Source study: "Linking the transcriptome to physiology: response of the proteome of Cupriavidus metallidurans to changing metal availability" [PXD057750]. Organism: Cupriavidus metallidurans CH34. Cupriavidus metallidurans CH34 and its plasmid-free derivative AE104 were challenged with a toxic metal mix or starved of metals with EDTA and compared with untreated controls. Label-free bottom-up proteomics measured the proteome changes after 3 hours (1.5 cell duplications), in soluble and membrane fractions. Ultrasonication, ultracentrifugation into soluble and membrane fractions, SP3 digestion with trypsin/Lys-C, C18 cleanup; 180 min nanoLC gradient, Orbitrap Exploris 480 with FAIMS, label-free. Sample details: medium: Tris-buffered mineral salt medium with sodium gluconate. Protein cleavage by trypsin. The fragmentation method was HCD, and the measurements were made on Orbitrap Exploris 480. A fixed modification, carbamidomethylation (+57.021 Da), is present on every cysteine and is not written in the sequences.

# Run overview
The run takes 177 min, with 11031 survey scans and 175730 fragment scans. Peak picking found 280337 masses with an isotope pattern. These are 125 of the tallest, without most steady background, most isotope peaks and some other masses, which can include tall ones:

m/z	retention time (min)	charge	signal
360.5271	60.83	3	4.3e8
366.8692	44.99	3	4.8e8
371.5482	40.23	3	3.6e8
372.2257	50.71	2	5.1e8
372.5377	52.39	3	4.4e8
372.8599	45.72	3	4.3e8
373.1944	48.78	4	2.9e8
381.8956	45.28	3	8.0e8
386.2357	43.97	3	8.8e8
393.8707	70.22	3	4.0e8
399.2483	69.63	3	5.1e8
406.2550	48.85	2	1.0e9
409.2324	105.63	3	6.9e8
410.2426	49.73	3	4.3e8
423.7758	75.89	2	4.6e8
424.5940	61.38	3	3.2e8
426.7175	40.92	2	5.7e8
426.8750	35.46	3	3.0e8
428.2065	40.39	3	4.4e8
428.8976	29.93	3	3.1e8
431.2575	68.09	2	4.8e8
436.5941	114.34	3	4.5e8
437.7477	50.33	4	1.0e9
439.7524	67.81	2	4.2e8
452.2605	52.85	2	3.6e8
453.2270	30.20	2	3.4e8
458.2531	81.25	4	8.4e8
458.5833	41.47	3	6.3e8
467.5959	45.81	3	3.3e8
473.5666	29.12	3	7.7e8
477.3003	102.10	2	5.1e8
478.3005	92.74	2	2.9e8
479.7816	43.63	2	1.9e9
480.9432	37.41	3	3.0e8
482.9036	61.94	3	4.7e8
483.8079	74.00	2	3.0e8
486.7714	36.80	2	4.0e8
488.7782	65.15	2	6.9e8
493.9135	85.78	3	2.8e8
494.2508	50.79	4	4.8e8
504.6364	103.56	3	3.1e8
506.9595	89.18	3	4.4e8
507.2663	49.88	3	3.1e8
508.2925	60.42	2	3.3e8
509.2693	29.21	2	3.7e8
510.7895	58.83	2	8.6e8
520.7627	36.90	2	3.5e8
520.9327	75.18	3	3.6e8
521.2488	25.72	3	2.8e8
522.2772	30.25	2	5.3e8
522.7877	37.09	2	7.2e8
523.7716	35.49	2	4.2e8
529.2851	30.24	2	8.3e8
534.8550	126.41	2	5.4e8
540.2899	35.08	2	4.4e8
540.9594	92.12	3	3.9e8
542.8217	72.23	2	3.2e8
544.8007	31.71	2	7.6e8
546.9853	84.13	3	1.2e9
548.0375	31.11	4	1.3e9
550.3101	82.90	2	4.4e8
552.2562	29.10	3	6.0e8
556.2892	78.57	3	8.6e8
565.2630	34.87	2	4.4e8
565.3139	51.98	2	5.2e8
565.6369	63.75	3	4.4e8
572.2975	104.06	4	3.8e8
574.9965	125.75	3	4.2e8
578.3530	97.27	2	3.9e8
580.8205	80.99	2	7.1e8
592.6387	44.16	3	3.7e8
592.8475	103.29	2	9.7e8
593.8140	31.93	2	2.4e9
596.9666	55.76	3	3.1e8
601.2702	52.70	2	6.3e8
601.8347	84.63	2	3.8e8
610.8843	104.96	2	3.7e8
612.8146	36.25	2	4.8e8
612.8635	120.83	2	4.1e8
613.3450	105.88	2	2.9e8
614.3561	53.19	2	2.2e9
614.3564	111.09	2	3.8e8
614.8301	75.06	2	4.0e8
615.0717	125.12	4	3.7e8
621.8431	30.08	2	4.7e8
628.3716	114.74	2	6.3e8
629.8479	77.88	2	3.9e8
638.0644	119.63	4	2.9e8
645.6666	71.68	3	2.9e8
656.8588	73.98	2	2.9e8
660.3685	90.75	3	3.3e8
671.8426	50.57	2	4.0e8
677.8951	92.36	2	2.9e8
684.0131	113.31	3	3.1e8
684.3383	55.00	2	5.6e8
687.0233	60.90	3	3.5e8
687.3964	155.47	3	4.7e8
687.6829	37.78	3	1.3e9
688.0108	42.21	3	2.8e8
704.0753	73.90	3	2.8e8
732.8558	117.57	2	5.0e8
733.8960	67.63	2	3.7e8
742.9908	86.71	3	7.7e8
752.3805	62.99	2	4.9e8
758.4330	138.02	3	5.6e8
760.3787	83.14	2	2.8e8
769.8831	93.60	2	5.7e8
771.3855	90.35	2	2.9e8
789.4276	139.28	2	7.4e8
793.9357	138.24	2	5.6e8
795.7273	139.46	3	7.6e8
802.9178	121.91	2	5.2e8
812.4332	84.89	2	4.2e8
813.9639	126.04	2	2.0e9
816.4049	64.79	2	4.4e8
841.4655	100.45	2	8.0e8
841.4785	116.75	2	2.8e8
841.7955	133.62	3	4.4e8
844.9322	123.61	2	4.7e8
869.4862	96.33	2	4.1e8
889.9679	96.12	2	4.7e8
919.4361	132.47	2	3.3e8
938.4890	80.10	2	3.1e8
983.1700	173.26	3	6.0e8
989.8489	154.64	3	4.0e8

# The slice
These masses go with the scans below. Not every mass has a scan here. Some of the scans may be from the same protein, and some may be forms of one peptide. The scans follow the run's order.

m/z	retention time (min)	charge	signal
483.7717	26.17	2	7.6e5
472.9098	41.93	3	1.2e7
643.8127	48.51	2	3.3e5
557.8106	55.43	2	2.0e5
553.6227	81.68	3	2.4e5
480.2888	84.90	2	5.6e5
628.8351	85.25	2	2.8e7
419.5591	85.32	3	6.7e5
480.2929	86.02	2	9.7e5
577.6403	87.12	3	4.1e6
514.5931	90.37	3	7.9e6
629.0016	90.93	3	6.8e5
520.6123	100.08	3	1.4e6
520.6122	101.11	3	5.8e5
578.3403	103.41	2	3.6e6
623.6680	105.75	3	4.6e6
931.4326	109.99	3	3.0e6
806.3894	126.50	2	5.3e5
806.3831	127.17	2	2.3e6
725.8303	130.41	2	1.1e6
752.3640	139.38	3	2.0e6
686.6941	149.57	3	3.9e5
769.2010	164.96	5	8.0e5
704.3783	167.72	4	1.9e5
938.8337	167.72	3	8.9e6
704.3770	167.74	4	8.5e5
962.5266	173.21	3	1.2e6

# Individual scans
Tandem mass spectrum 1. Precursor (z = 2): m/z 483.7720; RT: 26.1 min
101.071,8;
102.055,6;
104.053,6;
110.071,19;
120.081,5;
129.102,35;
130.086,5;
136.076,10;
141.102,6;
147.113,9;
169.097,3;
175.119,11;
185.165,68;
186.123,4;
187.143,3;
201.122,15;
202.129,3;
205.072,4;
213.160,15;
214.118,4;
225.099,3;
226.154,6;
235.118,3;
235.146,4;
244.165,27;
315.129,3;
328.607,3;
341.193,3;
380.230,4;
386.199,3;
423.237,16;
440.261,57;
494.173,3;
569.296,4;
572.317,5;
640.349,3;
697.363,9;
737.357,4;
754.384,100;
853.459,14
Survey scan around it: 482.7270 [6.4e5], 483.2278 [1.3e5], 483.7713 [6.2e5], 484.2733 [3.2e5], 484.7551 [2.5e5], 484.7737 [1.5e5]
Leading candidate: IVGGAEPPAR
ID confidence: 99%
Could also be: n/a
From: Ribosomal RNA small subunit methyltransferase A (rsmA, Q1LRA1)
Peak annotations: {"175.119": "y(1)", "440.261": "y(4)", "697.363": "y(7)", "754.384": "y(8)", "853.459": "y(9)", "213.160": "b(2)", "423.237": "y(4)-17", "737.357": "y(8)-17", "380.230": "b(5)-18", "185.165": "a(2)", "141.102": "PA-28 internal", "169.097": "PA internal", "214.118": "VGG internal", "315.129": "GGAE internal", "102.055": "imm. E"}

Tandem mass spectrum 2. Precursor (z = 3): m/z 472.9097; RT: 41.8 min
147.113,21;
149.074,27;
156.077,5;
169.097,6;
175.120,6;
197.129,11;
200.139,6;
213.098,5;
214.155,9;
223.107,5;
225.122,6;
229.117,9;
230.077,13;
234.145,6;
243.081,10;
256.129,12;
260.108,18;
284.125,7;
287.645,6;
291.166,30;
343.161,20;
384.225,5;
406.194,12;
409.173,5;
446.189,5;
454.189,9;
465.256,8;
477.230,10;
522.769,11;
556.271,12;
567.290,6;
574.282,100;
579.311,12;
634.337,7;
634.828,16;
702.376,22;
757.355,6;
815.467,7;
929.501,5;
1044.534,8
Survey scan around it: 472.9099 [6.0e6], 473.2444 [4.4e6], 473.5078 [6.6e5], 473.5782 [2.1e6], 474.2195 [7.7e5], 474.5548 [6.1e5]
Leading candidate: EVVERMVADPGSK
ID confidence: 80%
Could also be: n/a
From: Ribosomal RNA small subunit methyltransferase A (rsmA, Q1LRA1), if the peptide is right
Peak annotations: {"147.113": "y(1)", "234.145": "y(2)", "291.166": "y(3)", "574.282": "y(6)", "287.645": "y(6)(2+)", "229.117": "b(2)", "556.271": "y(6)-18", "284.125": "ADP internal"}

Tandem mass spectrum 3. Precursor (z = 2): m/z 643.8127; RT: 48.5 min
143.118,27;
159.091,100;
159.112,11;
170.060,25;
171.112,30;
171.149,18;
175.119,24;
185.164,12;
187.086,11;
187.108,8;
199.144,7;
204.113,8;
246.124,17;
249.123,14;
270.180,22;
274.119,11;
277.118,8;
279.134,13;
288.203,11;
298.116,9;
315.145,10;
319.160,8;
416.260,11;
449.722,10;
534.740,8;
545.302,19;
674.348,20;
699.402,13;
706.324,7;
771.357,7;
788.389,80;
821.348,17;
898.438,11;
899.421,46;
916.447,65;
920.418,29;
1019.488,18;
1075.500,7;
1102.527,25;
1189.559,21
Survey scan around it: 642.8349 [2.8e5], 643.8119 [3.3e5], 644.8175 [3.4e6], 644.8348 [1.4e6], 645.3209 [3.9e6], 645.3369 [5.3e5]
Leading candidate: no reliable match

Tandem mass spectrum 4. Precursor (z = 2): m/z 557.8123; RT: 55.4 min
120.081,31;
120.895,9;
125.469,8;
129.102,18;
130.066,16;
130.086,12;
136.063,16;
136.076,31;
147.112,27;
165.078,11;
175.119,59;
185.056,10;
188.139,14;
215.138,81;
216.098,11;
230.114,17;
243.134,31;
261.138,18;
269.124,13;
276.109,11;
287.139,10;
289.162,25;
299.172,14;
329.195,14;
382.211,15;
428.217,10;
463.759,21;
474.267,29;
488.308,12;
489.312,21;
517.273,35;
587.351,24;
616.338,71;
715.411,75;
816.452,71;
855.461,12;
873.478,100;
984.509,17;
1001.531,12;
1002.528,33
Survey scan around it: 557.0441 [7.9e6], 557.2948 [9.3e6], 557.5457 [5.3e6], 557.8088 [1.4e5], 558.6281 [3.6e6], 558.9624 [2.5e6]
Leading candidate: not identified

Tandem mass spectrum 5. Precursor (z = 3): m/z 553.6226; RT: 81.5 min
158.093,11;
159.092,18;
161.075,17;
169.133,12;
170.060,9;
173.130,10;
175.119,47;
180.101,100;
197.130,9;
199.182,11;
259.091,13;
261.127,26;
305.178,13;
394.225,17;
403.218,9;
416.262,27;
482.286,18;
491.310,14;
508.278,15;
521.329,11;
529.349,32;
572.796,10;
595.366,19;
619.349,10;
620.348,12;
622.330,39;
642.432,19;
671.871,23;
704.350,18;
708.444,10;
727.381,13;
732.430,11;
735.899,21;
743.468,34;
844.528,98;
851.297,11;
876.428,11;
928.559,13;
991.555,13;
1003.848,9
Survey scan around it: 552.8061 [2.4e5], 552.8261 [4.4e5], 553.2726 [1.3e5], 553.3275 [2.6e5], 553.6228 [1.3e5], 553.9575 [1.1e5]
Leading candidate: GMQVVELDRDLVER
ID confidence: 99%
Could also be: n/a
From: Ribosomal RNA small subunit methyltransferase A (rsmA, Q1LRA1)
Peak annotations: {"175.119": "y(1)", "394.225": "y(6)(2+)", "508.278": "y(8)(2+)", "572.796": "y(9)(2+)", "622.330": "y(10)(2+)", "671.871": "y(11)(2+)", "735.899": "y(12)(2+)", "158.093": "y(1)-17", "727.381": "y(12)-17(2+)", "161.075": "a(2)"}

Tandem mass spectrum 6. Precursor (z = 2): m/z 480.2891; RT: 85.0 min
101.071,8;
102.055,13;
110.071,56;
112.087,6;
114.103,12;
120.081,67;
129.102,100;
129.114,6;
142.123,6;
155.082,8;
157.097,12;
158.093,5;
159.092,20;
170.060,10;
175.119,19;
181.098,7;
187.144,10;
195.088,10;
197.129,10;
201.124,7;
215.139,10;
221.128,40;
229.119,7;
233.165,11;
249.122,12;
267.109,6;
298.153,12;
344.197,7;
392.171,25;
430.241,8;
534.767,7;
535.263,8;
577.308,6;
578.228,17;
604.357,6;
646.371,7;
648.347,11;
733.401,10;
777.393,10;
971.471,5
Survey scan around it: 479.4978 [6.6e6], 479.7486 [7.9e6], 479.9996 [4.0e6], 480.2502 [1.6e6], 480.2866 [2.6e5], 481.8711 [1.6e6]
Leading candidate: LSIMLQVR
ID confidence: 90%
Could also be: n/a
From: Ribosomal RNA small subunit methyltransferase A (rsmA, Q1LRA1)
Peak annotations: {"175.119": "y(1)", "646.371": "y(5)", "201.124": "b(2)", "158.093": "y(1)-17", "101.071": "imm. Q", "112.087": "imm. R-17", "129.114": "imm. R"}

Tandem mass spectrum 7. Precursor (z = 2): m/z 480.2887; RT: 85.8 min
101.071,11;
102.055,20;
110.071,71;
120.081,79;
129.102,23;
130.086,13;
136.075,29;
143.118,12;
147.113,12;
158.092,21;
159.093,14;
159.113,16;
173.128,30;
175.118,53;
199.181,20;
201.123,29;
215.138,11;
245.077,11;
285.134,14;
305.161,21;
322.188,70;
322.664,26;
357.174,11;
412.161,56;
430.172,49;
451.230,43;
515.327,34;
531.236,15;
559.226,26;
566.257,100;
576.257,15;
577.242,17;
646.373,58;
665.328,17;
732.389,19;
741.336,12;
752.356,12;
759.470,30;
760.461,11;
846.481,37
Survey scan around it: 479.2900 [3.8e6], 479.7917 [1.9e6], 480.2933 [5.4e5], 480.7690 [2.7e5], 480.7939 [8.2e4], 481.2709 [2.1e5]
Same precursor as scan 6. The peaks in common include scan 6's b(2), y(1) and y(5).
Leading candidate: LSIMLQVR
ID confidence: 98%
Could also be: n/a
From: Ribosomal RNA small subunit methyltransferase A (rsmA, Q1LRA1)
Peak annotations: {"175.118": "y(1)", "515.327": "y(4)", "646.373": "y(5)", "846.481": "y(7)", "201.123": "b(2)", "158.092": "y(1)-17", "173.128": "a(2)", "101.071": "imm. Q"}
Probably co-isolated: EYHFISVDEFR, charge 3, m/z 481.23; its peaks: y(2) 322.188, b(3) 430.172, y(3) 451.230, y(4) 566.257, b(4) 577.242, y(5) 665.328, y(6) 752.356

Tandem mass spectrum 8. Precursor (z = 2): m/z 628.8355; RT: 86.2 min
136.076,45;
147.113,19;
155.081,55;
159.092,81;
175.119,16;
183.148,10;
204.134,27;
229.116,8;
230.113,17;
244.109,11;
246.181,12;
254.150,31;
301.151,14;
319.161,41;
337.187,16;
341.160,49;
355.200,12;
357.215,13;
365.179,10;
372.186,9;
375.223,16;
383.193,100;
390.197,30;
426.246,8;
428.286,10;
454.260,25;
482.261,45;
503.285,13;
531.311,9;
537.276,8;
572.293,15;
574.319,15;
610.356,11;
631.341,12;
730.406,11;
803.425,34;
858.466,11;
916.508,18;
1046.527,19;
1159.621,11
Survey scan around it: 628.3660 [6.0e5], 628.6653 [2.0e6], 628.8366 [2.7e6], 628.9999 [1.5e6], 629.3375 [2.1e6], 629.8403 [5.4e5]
Leading candidate: LPGMQVVELDR
ID confidence: 90%
Could also be: n/a
From: Ribosomal RNA small subunit methyltransferase A (rsmA, Q1LRA1)
Peak annotations: {"175.119": "y(1)", "631.341": "y(5)", "730.406": "y(6)", "858.466": "y(7)", "1046.527": "y(9)", "572.293": "y(10)(2+)", "183.148": "a(2)"}

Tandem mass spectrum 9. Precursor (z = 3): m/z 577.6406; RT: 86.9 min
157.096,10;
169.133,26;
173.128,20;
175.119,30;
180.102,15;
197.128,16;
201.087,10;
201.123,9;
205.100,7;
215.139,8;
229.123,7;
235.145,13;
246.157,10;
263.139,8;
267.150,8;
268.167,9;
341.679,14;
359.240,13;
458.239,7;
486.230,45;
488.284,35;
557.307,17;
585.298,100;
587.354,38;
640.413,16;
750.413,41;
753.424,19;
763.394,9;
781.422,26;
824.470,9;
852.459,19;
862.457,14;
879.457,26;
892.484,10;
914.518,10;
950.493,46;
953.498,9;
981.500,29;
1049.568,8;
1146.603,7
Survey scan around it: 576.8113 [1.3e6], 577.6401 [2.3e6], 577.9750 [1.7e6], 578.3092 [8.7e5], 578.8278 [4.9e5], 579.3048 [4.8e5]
Leading candidate: RAEEVPVAEYVELAR
ID confidence: 99%
Could also be: n/a
From: Ribosomal RNA small subunit methyltransferase A (rsmA, Q1LRA1)
Peak annotations: {"175.119": "y(1)", "246.157": "y(2)", "359.240": "y(3)", "488.284": "y(4)", "587.354": "y(5)", "750.413": "y(6)", "879.457": "y(7)", "950.493": "y(8)", "1049.568": "y(9)", "486.230": "b(4)", "585.298": "b(5)", "341.679": "b(6)(2+)", "781.422": "b(7)", "852.459": "b(8)", "981.500": "b(9)", "458.239": "a(4)", "557.307": "a(5)", "753.424": "a(7)", "953.498": "a(9)", "169.133": "VP-28 internal", "197.128": "VP internal", "201.087": "AE internal", "235.145": "YV-28 internal", "263.139": "YV internal", "268.167": "PVA internal"}

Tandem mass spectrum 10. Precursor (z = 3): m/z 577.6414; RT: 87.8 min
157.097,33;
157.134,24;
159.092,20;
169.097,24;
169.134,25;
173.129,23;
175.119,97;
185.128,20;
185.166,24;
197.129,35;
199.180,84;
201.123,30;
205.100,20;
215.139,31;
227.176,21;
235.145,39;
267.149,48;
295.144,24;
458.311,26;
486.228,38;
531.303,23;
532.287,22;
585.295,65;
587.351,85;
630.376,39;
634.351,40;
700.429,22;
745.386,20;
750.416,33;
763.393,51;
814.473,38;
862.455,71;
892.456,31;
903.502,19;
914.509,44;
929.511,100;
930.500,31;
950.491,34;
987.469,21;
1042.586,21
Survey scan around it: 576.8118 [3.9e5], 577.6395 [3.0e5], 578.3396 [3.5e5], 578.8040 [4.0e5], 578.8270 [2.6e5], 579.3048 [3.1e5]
Same precursor as scan 9. The peaks in common include scan 9's b(4), b(5), y(1), y(5), y(6) and y(8).
Leading candidate: RAEEVPVAEYVELAR
ID confidence: 90%
Could also be: n/a
From: Ribosomal RNA small subunit methyltransferase A (rsmA, Q1LRA1)
Peak annotations: {"175.119": "y(1)", "587.351": "y(5)", "750.416": "y(6)", "950.491": "y(8)", "486.228": "b(4)", "585.295": "b(5)"}

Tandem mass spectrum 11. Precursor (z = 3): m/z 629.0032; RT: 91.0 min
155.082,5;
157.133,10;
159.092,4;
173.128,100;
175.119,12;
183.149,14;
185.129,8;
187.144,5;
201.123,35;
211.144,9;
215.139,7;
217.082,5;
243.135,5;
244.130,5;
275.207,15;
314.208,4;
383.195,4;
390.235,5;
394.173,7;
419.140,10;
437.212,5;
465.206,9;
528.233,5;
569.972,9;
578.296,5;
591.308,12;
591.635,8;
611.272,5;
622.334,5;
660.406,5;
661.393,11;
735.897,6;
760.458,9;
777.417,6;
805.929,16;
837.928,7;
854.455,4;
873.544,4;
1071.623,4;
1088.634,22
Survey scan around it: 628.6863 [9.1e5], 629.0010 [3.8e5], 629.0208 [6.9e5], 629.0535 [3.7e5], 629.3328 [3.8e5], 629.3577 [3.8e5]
Compared with scan 5, the neutral mass is about 226.14 Da heavier. The peaks in common include scan 5's y(1), y(10)(2+) and y(12)(2+).
Leading candidate: LPGM[Oxidation]QVVELDRDLVER
ID confidence: 90%
Could also be: n/a
From: Ribosomal RNA small subunit methyltransferase A (rsmA, Q1LRA1)
Peak annotations: {"175.119": "y(1)", "622.334": "y(10)(2+)", "735.897": "y(12)(2+)", "837.928": "y(14)(2+)", "591.308": "y(15)(3+)", "211.144": "b(2)", "805.929": "y(14)-64(2+)", "183.149": "a(2)"}

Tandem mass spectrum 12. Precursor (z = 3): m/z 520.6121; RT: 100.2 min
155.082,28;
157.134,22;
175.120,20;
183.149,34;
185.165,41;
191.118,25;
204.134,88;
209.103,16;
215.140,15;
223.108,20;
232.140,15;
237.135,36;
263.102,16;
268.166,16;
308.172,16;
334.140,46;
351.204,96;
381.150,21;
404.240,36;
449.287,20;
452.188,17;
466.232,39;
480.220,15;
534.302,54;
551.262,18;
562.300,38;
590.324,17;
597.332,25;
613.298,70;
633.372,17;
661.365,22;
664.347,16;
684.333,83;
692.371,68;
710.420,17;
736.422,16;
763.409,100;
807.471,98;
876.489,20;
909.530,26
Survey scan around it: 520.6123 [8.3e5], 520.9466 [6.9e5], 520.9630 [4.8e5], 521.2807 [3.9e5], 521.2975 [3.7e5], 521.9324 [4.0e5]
Leading candidate: LVVHAGDALAFDFGK
ID confidence: 99%
Could also be: n/a
From: Ribosomal RNA small subunit methyltransferase A (rsmA, Q1LRA1)
Peak annotations: {"204.134": "y(2)", "351.204": "y(3)", "466.232": "y(4)", "613.298": "y(5)", "684.333": "y(6)", "449.287": "b(4)", "692.371": "b(7)", "763.409": "b(8)", "876.489": "b(9)", "185.165": "a(2)", "209.103": "HA internal", "237.135": "VH internal", "263.102": "FD internal", "308.172": "VHA internal", "334.140": "AFD internal", "381.150": "HAGD internal"}

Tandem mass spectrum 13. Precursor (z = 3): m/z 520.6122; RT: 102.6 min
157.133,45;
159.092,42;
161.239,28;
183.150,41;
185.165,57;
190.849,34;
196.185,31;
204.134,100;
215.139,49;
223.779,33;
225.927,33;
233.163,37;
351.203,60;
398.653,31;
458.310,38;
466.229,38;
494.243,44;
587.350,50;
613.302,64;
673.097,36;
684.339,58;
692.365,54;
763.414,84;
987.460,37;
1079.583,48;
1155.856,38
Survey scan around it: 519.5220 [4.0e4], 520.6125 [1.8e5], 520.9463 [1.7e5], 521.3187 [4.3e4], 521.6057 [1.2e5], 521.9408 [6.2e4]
The same precursor as scan 12, but 2 min later. Recurring here: that scan's b(7), b(8), y(2), y(3), y(4), y(5) and y(6).
Leading candidate: LVVHAGDALAFDFGK
ID confidence: 99%
Could also be: n/a
From: Ribosomal RNA small subunit methyltransferase A (rsmA, Q1LRA1)
Peak annotations: {"204.134": "y(2)", "351.203": "y(3)", "466.229": "y(4)", "613.302": "y(5)", "684.339": "y(6)", "692.365": "b(7)", "763.414": "b(8)", "185.165": "a(2)"}

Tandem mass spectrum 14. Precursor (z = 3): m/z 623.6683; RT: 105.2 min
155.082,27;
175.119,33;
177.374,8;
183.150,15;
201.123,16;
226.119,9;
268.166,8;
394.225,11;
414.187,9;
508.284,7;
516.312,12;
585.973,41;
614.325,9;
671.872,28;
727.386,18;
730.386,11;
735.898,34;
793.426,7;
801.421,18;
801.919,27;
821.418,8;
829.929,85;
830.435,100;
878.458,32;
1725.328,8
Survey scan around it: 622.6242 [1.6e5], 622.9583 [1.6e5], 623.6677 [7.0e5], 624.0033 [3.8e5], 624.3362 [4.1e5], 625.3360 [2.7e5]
Compared with scan 11, this peptide measures about 16.00 Da lighter. The peaks in common include that scan's y(1) and y(12)(2+). Shifted by that mass, divided by the ion's charge: that scan's y(14)(2+) to 829.929, y(15)(3+) to 585.973.
Leading candidate: LPGMQVVELDRDLVER
ID confidence: 99%
Could also be: n/a
From: Ribosomal RNA small subunit methyltransferase A (rsmA, Q1LRA1)
Peak annotations: {"175.119": "y(1)", "516.312": "y(4)", "394.225": "y(6)(2+)", "508.284": "y(8)(2+)", "671.872": "y(11)(2+)", "735.898": "y(12)(2+)", "801.421": "y(13)(2+)", "829.929": "y(14)(2+)", "878.458": "y(15)(2+)", "585.973": "y(15)(3+)", "268.166": "b(3)", "614.325": "y(5)-17", "727.386": "y(12)-17(2+)", "821.418": "y(14)-17(2+)", "183.150": "a(2)", "155.082": "PG internal", "801.919": "y(13)(2+) M+1", "830.435": "y(14)(2+) M+1"}

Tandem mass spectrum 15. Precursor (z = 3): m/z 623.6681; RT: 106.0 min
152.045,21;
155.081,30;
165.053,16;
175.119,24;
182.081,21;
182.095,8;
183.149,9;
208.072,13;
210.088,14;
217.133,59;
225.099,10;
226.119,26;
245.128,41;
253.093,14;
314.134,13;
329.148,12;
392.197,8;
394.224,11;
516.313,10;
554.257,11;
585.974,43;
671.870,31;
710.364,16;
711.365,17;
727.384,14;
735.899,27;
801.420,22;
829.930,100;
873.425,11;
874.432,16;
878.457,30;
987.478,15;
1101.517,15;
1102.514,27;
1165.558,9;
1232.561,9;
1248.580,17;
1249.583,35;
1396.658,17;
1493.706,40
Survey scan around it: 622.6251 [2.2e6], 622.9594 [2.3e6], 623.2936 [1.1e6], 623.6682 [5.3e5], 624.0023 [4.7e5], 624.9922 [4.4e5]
Same precursor as scan 14. Recurring here: that scan's y(4), y(6)(2+), y(11)(2+), y(12)(2+), y(13)(2+), y(14)(2+), y(15)(2+) and y(15)(3+).
Leading candidate: LPGMQVVELDRDLVER
ID confidence: 99%
Could also be: n/a
From: Ribosomal RNA small subunit methyltransferase A (rsmA, Q1LRA1)
Peak annotations: {"175.119": "y(1)", "516.313": "y(4)", "394.224": "y(6)(2+)", "671.870": "y(11)(2+)", "735.899": "y(12)(2+)", "801.420": "y(13)(2+)", "829.930": "y(14)(2+)", "878.457": "y(15)(2+)", "585.974": "y(15)(3+)", "727.384": "y(12)-17(2+)", "183.149": "a(2)"}

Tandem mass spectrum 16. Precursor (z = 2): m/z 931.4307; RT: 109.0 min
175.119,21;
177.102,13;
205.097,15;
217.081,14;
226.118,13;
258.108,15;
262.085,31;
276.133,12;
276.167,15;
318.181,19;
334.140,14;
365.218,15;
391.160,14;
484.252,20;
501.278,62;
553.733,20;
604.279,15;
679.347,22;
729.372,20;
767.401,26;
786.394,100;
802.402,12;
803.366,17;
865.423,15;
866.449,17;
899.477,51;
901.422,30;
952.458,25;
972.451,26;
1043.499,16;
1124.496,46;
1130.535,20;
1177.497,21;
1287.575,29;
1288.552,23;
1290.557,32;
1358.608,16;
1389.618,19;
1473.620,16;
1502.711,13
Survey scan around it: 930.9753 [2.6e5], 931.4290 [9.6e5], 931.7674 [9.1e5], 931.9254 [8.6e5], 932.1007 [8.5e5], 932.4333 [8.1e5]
Leading candidate: not identified
Some peaks fit a peptide that may have been co-isolated: NM[Oxidation]ITGAAQMDGAILVCSAADGPMPQTR, charge 3, m/z 931.43; its peaks: y(1) 175.119, b(2) 262.085, y(2) 276.167, y(4) 501.278, b(6) 604.279, y(6) 729.372, y(7) 786.394, b(8) 803.366, y(8) 901.422, y(9) 972.451, y(10) 1043.499, b(12) 1177.497, y(12) 1290.557, y(13) 1389.618, y(14) 1502.711

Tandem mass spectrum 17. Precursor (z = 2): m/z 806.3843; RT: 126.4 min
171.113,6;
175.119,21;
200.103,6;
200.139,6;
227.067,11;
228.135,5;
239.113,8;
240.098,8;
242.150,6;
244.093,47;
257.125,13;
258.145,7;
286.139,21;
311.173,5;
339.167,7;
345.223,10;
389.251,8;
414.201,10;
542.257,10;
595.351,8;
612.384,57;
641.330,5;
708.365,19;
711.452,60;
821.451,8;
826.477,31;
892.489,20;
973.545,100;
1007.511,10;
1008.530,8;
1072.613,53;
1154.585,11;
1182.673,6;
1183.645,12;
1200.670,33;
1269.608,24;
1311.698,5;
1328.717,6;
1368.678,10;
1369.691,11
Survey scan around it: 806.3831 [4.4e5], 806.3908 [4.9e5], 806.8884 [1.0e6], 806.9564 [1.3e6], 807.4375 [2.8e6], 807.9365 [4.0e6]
Leading candidate: DQVDFDALGFDLTR
ID confidence: 99%
Could also be: n/a
From: Ribosomal RNA small subunit methyltransferase A (rsmA, Q1LRA1)
Peak annotations: {"175.119": "y(1)", "389.251": "y(3)", "708.365": "y(6)", "821.451": "y(7)", "892.489": "y(8)", "1007.511": "y(9)", "1154.585": "y(10)", "1269.608": "y(11)", "1368.678": "y(12)", "244.093": "b(2)", "227.067": "b(2)-17", "242.150": "ALG internal", "1369.691": "y(12) M+1"}

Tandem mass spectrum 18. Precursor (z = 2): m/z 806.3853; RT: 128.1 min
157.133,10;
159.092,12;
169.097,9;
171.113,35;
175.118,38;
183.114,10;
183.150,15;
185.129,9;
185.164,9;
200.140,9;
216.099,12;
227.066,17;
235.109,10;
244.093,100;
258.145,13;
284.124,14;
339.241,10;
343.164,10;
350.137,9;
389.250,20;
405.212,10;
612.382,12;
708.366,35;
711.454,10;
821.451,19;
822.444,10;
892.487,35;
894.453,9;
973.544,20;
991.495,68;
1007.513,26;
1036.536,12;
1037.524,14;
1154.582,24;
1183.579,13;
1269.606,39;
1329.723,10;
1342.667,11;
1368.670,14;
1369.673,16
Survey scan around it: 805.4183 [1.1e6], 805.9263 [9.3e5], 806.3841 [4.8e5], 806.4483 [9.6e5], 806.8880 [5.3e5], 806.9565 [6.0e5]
Same precursor as scan 17, but 2 min later. Recurring here: that scan's y(3), y(6), y(7), y(8), y(9), y(10), y(11) and y(12).
Leading candidate: DQVDFDALGFDLTR
ID confidence: 99%
Could also be: n/a
From: Ribosomal RNA small subunit methyltransferase A (rsmA, Q1LRA1)
Peak annotations: {"175.118": "y(1)", "389.250": "y(3)", "708.366": "y(6)", "821.451": "y(7)", "892.487": "y(8)", "1007.513": "y(9)", "1154.582": "y(10)", "1269.606": "y(11)", "1368.670": "y(12)", "244.093": "b(2)", "343.164": "b(3)", "227.066": "b(2)-17", "216.099": "a(2)", "157.133": "AL-28 internal", "171.113": "LG internal", "185.129": "AL internal", "1369.673": "y(12) M+1"}

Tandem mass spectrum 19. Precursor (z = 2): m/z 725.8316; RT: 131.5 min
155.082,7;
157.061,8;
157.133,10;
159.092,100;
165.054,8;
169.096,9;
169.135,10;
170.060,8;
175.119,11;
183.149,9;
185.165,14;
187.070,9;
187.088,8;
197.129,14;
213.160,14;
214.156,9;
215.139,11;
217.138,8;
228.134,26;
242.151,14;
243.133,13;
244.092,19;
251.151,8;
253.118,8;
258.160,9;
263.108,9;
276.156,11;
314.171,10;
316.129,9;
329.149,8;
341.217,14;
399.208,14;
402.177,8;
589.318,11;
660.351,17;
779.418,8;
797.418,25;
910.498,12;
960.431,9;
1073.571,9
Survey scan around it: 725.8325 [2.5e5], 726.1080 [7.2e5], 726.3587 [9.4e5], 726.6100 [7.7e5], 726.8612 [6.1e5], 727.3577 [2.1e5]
Leading candidate: no reliable match

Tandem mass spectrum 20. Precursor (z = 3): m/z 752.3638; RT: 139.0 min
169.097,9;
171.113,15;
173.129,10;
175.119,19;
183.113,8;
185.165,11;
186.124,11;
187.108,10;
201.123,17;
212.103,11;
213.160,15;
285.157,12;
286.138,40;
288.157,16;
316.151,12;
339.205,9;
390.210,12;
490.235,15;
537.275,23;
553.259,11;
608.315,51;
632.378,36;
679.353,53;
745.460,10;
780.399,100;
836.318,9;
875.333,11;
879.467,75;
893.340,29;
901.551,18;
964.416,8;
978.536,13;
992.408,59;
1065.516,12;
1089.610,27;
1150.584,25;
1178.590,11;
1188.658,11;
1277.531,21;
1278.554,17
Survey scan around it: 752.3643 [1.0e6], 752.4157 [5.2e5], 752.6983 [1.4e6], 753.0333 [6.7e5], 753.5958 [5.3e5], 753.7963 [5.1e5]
Leading candidate: SPYAACDAGVLGDVVTAAFSQR
ID confidence: 99%
Could also be: n/a
From: Ribosomal RNA small subunit methyltransferase A (rsmA, Q1LRA1)
Peak annotations: {"175.119": "y(1)", "390.210": "y(3)", "537.275": "y(4)", "608.315": "y(5)", "679.353": "y(6)", "780.399": "y(7)", "879.467": "y(8)", "978.536": "y(9)", "1150.584": "y(11)", "490.235": "b(5)", "836.318": "b(8)", "893.340": "b(9)", "992.408": "b(10)", "1277.531": "b(13)", "875.333": "b(9)-18", "964.416": "a(10)", "171.113": "LG internal", "173.129": "VT-28 internal", "183.113": "VT-18 internal", "185.165": "VL-28 internal", "201.123": "VT internal", "213.160": "VL internal", "286.138": "LGD internal"}

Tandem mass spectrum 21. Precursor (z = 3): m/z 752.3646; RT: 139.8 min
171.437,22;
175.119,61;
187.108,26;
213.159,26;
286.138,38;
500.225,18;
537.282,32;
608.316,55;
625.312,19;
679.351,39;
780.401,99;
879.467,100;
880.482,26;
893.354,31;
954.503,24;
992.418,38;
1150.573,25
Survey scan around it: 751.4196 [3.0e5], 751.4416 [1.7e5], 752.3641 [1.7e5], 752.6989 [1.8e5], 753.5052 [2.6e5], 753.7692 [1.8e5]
Same precursor as scan 20. The peaks in common include that scan's b(10), y(1), y(4), y(5), y(6), y(7), y(8) and y(11).
Leading candidate: SPYAACDAGVLGDVVTAAFSQR
ID confidence: 90%
Could also be: n/a
From: Ribosomal RNA small subunit methyltransferase A (rsmA, Q1LRA1)
Peak annotations: {"175.119": "y(1)", "537.282": "y(4)", "608.316": "y(5)", "679.351": "y(6)", "780.401": "y(7)", "879.467": "y(8)", "1150.573": "y(11)", "893.354": "b(9)", "992.418": "b(10)", "213.159": "VL internal", "286.138": "LGD internal"}

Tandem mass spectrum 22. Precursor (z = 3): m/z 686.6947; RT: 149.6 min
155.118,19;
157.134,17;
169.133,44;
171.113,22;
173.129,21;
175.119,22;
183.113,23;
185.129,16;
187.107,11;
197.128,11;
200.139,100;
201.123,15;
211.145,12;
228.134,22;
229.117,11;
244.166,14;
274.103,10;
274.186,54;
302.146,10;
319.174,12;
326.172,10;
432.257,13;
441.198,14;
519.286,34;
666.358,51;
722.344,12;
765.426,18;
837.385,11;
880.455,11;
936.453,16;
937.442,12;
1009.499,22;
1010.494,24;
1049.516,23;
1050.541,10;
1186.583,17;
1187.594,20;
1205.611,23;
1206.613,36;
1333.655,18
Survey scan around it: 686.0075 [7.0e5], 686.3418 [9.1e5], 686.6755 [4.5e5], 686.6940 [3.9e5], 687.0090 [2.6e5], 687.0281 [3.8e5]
Leading candidate: NISSPLLFHLVDFADDVR
ID confidence: 99%
Could also be: n/a
From: Ribosomal RNA small subunit methyltransferase A (rsmA, Q1LRA1)
Peak annotations: {"175.119": "y(1)", "274.186": "y(2)", "722.344": "y(6)", "837.385": "y(7)", "936.453": "y(8)", "1049.516": "y(9)", "1186.583": "y(10)", "1333.655": "y(11)", "228.134": "b(2)", "200.139": "a(2)", "1187.594": "y(10) M+1"}

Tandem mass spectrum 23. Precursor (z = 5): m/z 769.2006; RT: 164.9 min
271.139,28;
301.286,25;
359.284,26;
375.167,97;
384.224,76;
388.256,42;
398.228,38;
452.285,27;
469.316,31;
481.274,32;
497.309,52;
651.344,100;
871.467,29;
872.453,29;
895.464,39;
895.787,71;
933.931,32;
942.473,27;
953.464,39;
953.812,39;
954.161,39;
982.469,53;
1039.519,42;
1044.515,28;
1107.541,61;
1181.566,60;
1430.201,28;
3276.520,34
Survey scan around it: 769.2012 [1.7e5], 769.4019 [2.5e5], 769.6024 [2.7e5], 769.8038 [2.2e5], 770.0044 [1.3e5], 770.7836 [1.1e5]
Leading candidate: IVGNLPYNISSPLLFHLVDFADDVRDQHFMLQK
ID confidence: 90%
Could also be: n/a
From: Ribosomal RNA small subunit methyltransferase A (rsmA, Q1LRA1)
Peak annotations: {"388.256": "y(3)", "651.344": "y(10)(2+)", "982.469": "y(16)(2+)", "1107.541": "y(18)(2+)", "895.464": "y(22)(3+)", "384.224": "b(4)", "497.309": "b(5)", "871.467": "b(8)", "469.316": "a(5)", "271.139": "VGN internal", "375.167": "PYN internal"}

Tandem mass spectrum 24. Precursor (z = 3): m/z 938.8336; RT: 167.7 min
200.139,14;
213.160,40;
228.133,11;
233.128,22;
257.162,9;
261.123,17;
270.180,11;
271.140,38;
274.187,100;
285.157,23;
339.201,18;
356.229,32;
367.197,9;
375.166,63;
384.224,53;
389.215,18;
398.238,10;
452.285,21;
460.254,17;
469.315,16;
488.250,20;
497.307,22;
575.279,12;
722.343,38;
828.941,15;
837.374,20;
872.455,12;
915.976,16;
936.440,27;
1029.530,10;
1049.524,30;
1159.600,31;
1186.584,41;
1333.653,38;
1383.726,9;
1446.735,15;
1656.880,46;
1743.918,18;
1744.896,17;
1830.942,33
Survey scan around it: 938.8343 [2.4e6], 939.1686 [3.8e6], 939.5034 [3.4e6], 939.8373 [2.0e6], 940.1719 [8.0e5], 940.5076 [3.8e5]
Against scan 22, the neutral mass is about 756.42 Da heavier. Shared peaks include scan 22's y(2), y(6), y(7), y(8), y(9), y(10) and y(11).
Leading candidate: IVGNLPYNISSPLLFHLVDFADDVR
ID confidence: 99%
Could also be: n/a
From: Ribosomal RNA small subunit methyltransferase A (rsmA, Q1LRA1)
Peak annotations: {"274.187": "y(2)", "389.215": "y(3)", "575.279": "y(5)", "722.343": "y(6)", "837.374": "y(7)", "936.440": "y(8)", "1049.524": "y(9)", "1186.584": "y(10)", "1333.653": "y(11)", "1446.735": "y(12)", "1656.880": "y(14)", "828.941": "y(14)(2+)", "1743.918": "y(15)", "872.455": "y(15)(2+)", "1830.942": "y(16)", "915.976": "y(16)(2+)", "1029.530": "y(18)(2+)", "1159.600": "y(20)(2+)", "213.160": "b(2)", "270.180": "b(3)", "384.224": "b(4)", "497.307": "b(5)", "257.162": "y(2)-17", "367.197": "b(4)-17", "356.229": "a(4)", "469.315": "a(5)", "200.139": "NL-28 internal", "228.133": "NL internal", "233.128": "PY-28 internal", "261.123": "PY internal", "271.140": "VGN internal", "285.157": "GNL internal", "375.166": "PYN internal", "488.250": "NLPY internal"}

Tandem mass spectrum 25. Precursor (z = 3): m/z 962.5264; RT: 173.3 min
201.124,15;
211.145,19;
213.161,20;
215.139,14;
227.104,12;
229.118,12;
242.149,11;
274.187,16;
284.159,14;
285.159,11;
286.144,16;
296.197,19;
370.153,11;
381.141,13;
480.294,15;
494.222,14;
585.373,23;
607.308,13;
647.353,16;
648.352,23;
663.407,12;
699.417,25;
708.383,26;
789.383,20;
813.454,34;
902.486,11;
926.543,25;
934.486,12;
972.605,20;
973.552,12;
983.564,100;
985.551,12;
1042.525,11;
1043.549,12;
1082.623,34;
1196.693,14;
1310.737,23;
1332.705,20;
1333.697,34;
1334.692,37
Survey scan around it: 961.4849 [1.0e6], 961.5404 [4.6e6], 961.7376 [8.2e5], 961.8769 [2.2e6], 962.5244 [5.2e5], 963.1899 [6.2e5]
Leading candidate: LVFDQDALASLTSTIDLVGLNNPITVR
ID confidence: 90%
Could also be: n/a
From: Plasmid replication-partition related protein ParB (parB, Q1LAA5)
Peak annotations: {"274.187": "y(2)", "585.373": "y(5)", "699.417": "y(6)", "813.454": "y(7)", "926.543": "y(8)", "983.564": "y(9)", "1082.623": "y(10)", "1310.737": "y(12)", "213.161": "b(2)", "789.383": "b(7)", "647.353": "y(12)-17(2+)", "1042.525": "b(10)-18", "201.124": "SL internal", "211.145": "PI internal", "215.139": "LT internal", "229.118": "ID internal", "285.159": "GLN internal"}

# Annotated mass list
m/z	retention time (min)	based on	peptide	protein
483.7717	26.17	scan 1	IVGGAEPPAR	rsmA
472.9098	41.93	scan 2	EVVERMVADPGSK (uncertain)	rsmA, if the peptide is right
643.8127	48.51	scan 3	unlabelled	-
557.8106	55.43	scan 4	unlabelled	-
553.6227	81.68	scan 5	GMQVVELDRDLVER	rsmA
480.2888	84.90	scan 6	LSIMLQVR	rsmA
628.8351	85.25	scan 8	LPGMQVVELDR	rsmA
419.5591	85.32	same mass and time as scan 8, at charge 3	LPGMQVVELDR	rsmA
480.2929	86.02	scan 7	LSIMLQVR	rsmA
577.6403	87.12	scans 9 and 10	RAEEVPVAEYVELAR	rsmA
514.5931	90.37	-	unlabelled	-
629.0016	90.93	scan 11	LPGM[Oxidation]QVVELDRDLVER	rsmA
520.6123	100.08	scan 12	LVVHAGDALAFDFGK	rsmA
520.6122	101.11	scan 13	LVVHAGDALAFDFGK	rsmA
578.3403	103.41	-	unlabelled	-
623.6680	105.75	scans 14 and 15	LPGMQVVELDRDLVER	rsmA
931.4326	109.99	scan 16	unlabelled	-
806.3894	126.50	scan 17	DQVDFDALGFDLTR	rsmA
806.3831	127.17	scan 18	DQVDFDALGFDLTR	rsmA
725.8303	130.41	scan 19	unlabelled	-
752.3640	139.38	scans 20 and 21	SPYAACDAGVLGDVVTAAFSQR	rsmA
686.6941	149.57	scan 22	NISSPLLFHLVDFADDVR	rsmA
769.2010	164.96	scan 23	IVGNLPYNISSPLLFHLVDFADDVRDQHFMLQK	rsmA
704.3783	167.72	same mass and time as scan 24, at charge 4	IVGNLPYNISSPLLFHLVDFADDVR	rsmA
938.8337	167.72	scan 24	IVGNLPYNISSPLLFHLVDFADDVR	rsmA
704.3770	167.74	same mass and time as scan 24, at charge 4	IVGNLPYNISSPLLFHLVDFADDVR	rsmA
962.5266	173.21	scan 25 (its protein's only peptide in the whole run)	LVFDQDALASLTSTIDLVGLNNPITVR	parB (rests on one peptide)

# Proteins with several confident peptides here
- Scans 1, 5, 6, 7, 8, 9, 10, 11, 12, 13, 14, 15, 17, 18, 20, 21, 22, 23 and 24: 12 peptides of Ribosomal RNA small subunit methyltransferase A (rsmA, Q1LRA1). These scans cover residues 59-74, 83-97, 107-139, 157-164, 204-225 and 238-276 of its 278 residues. Scan 2 may belong here too.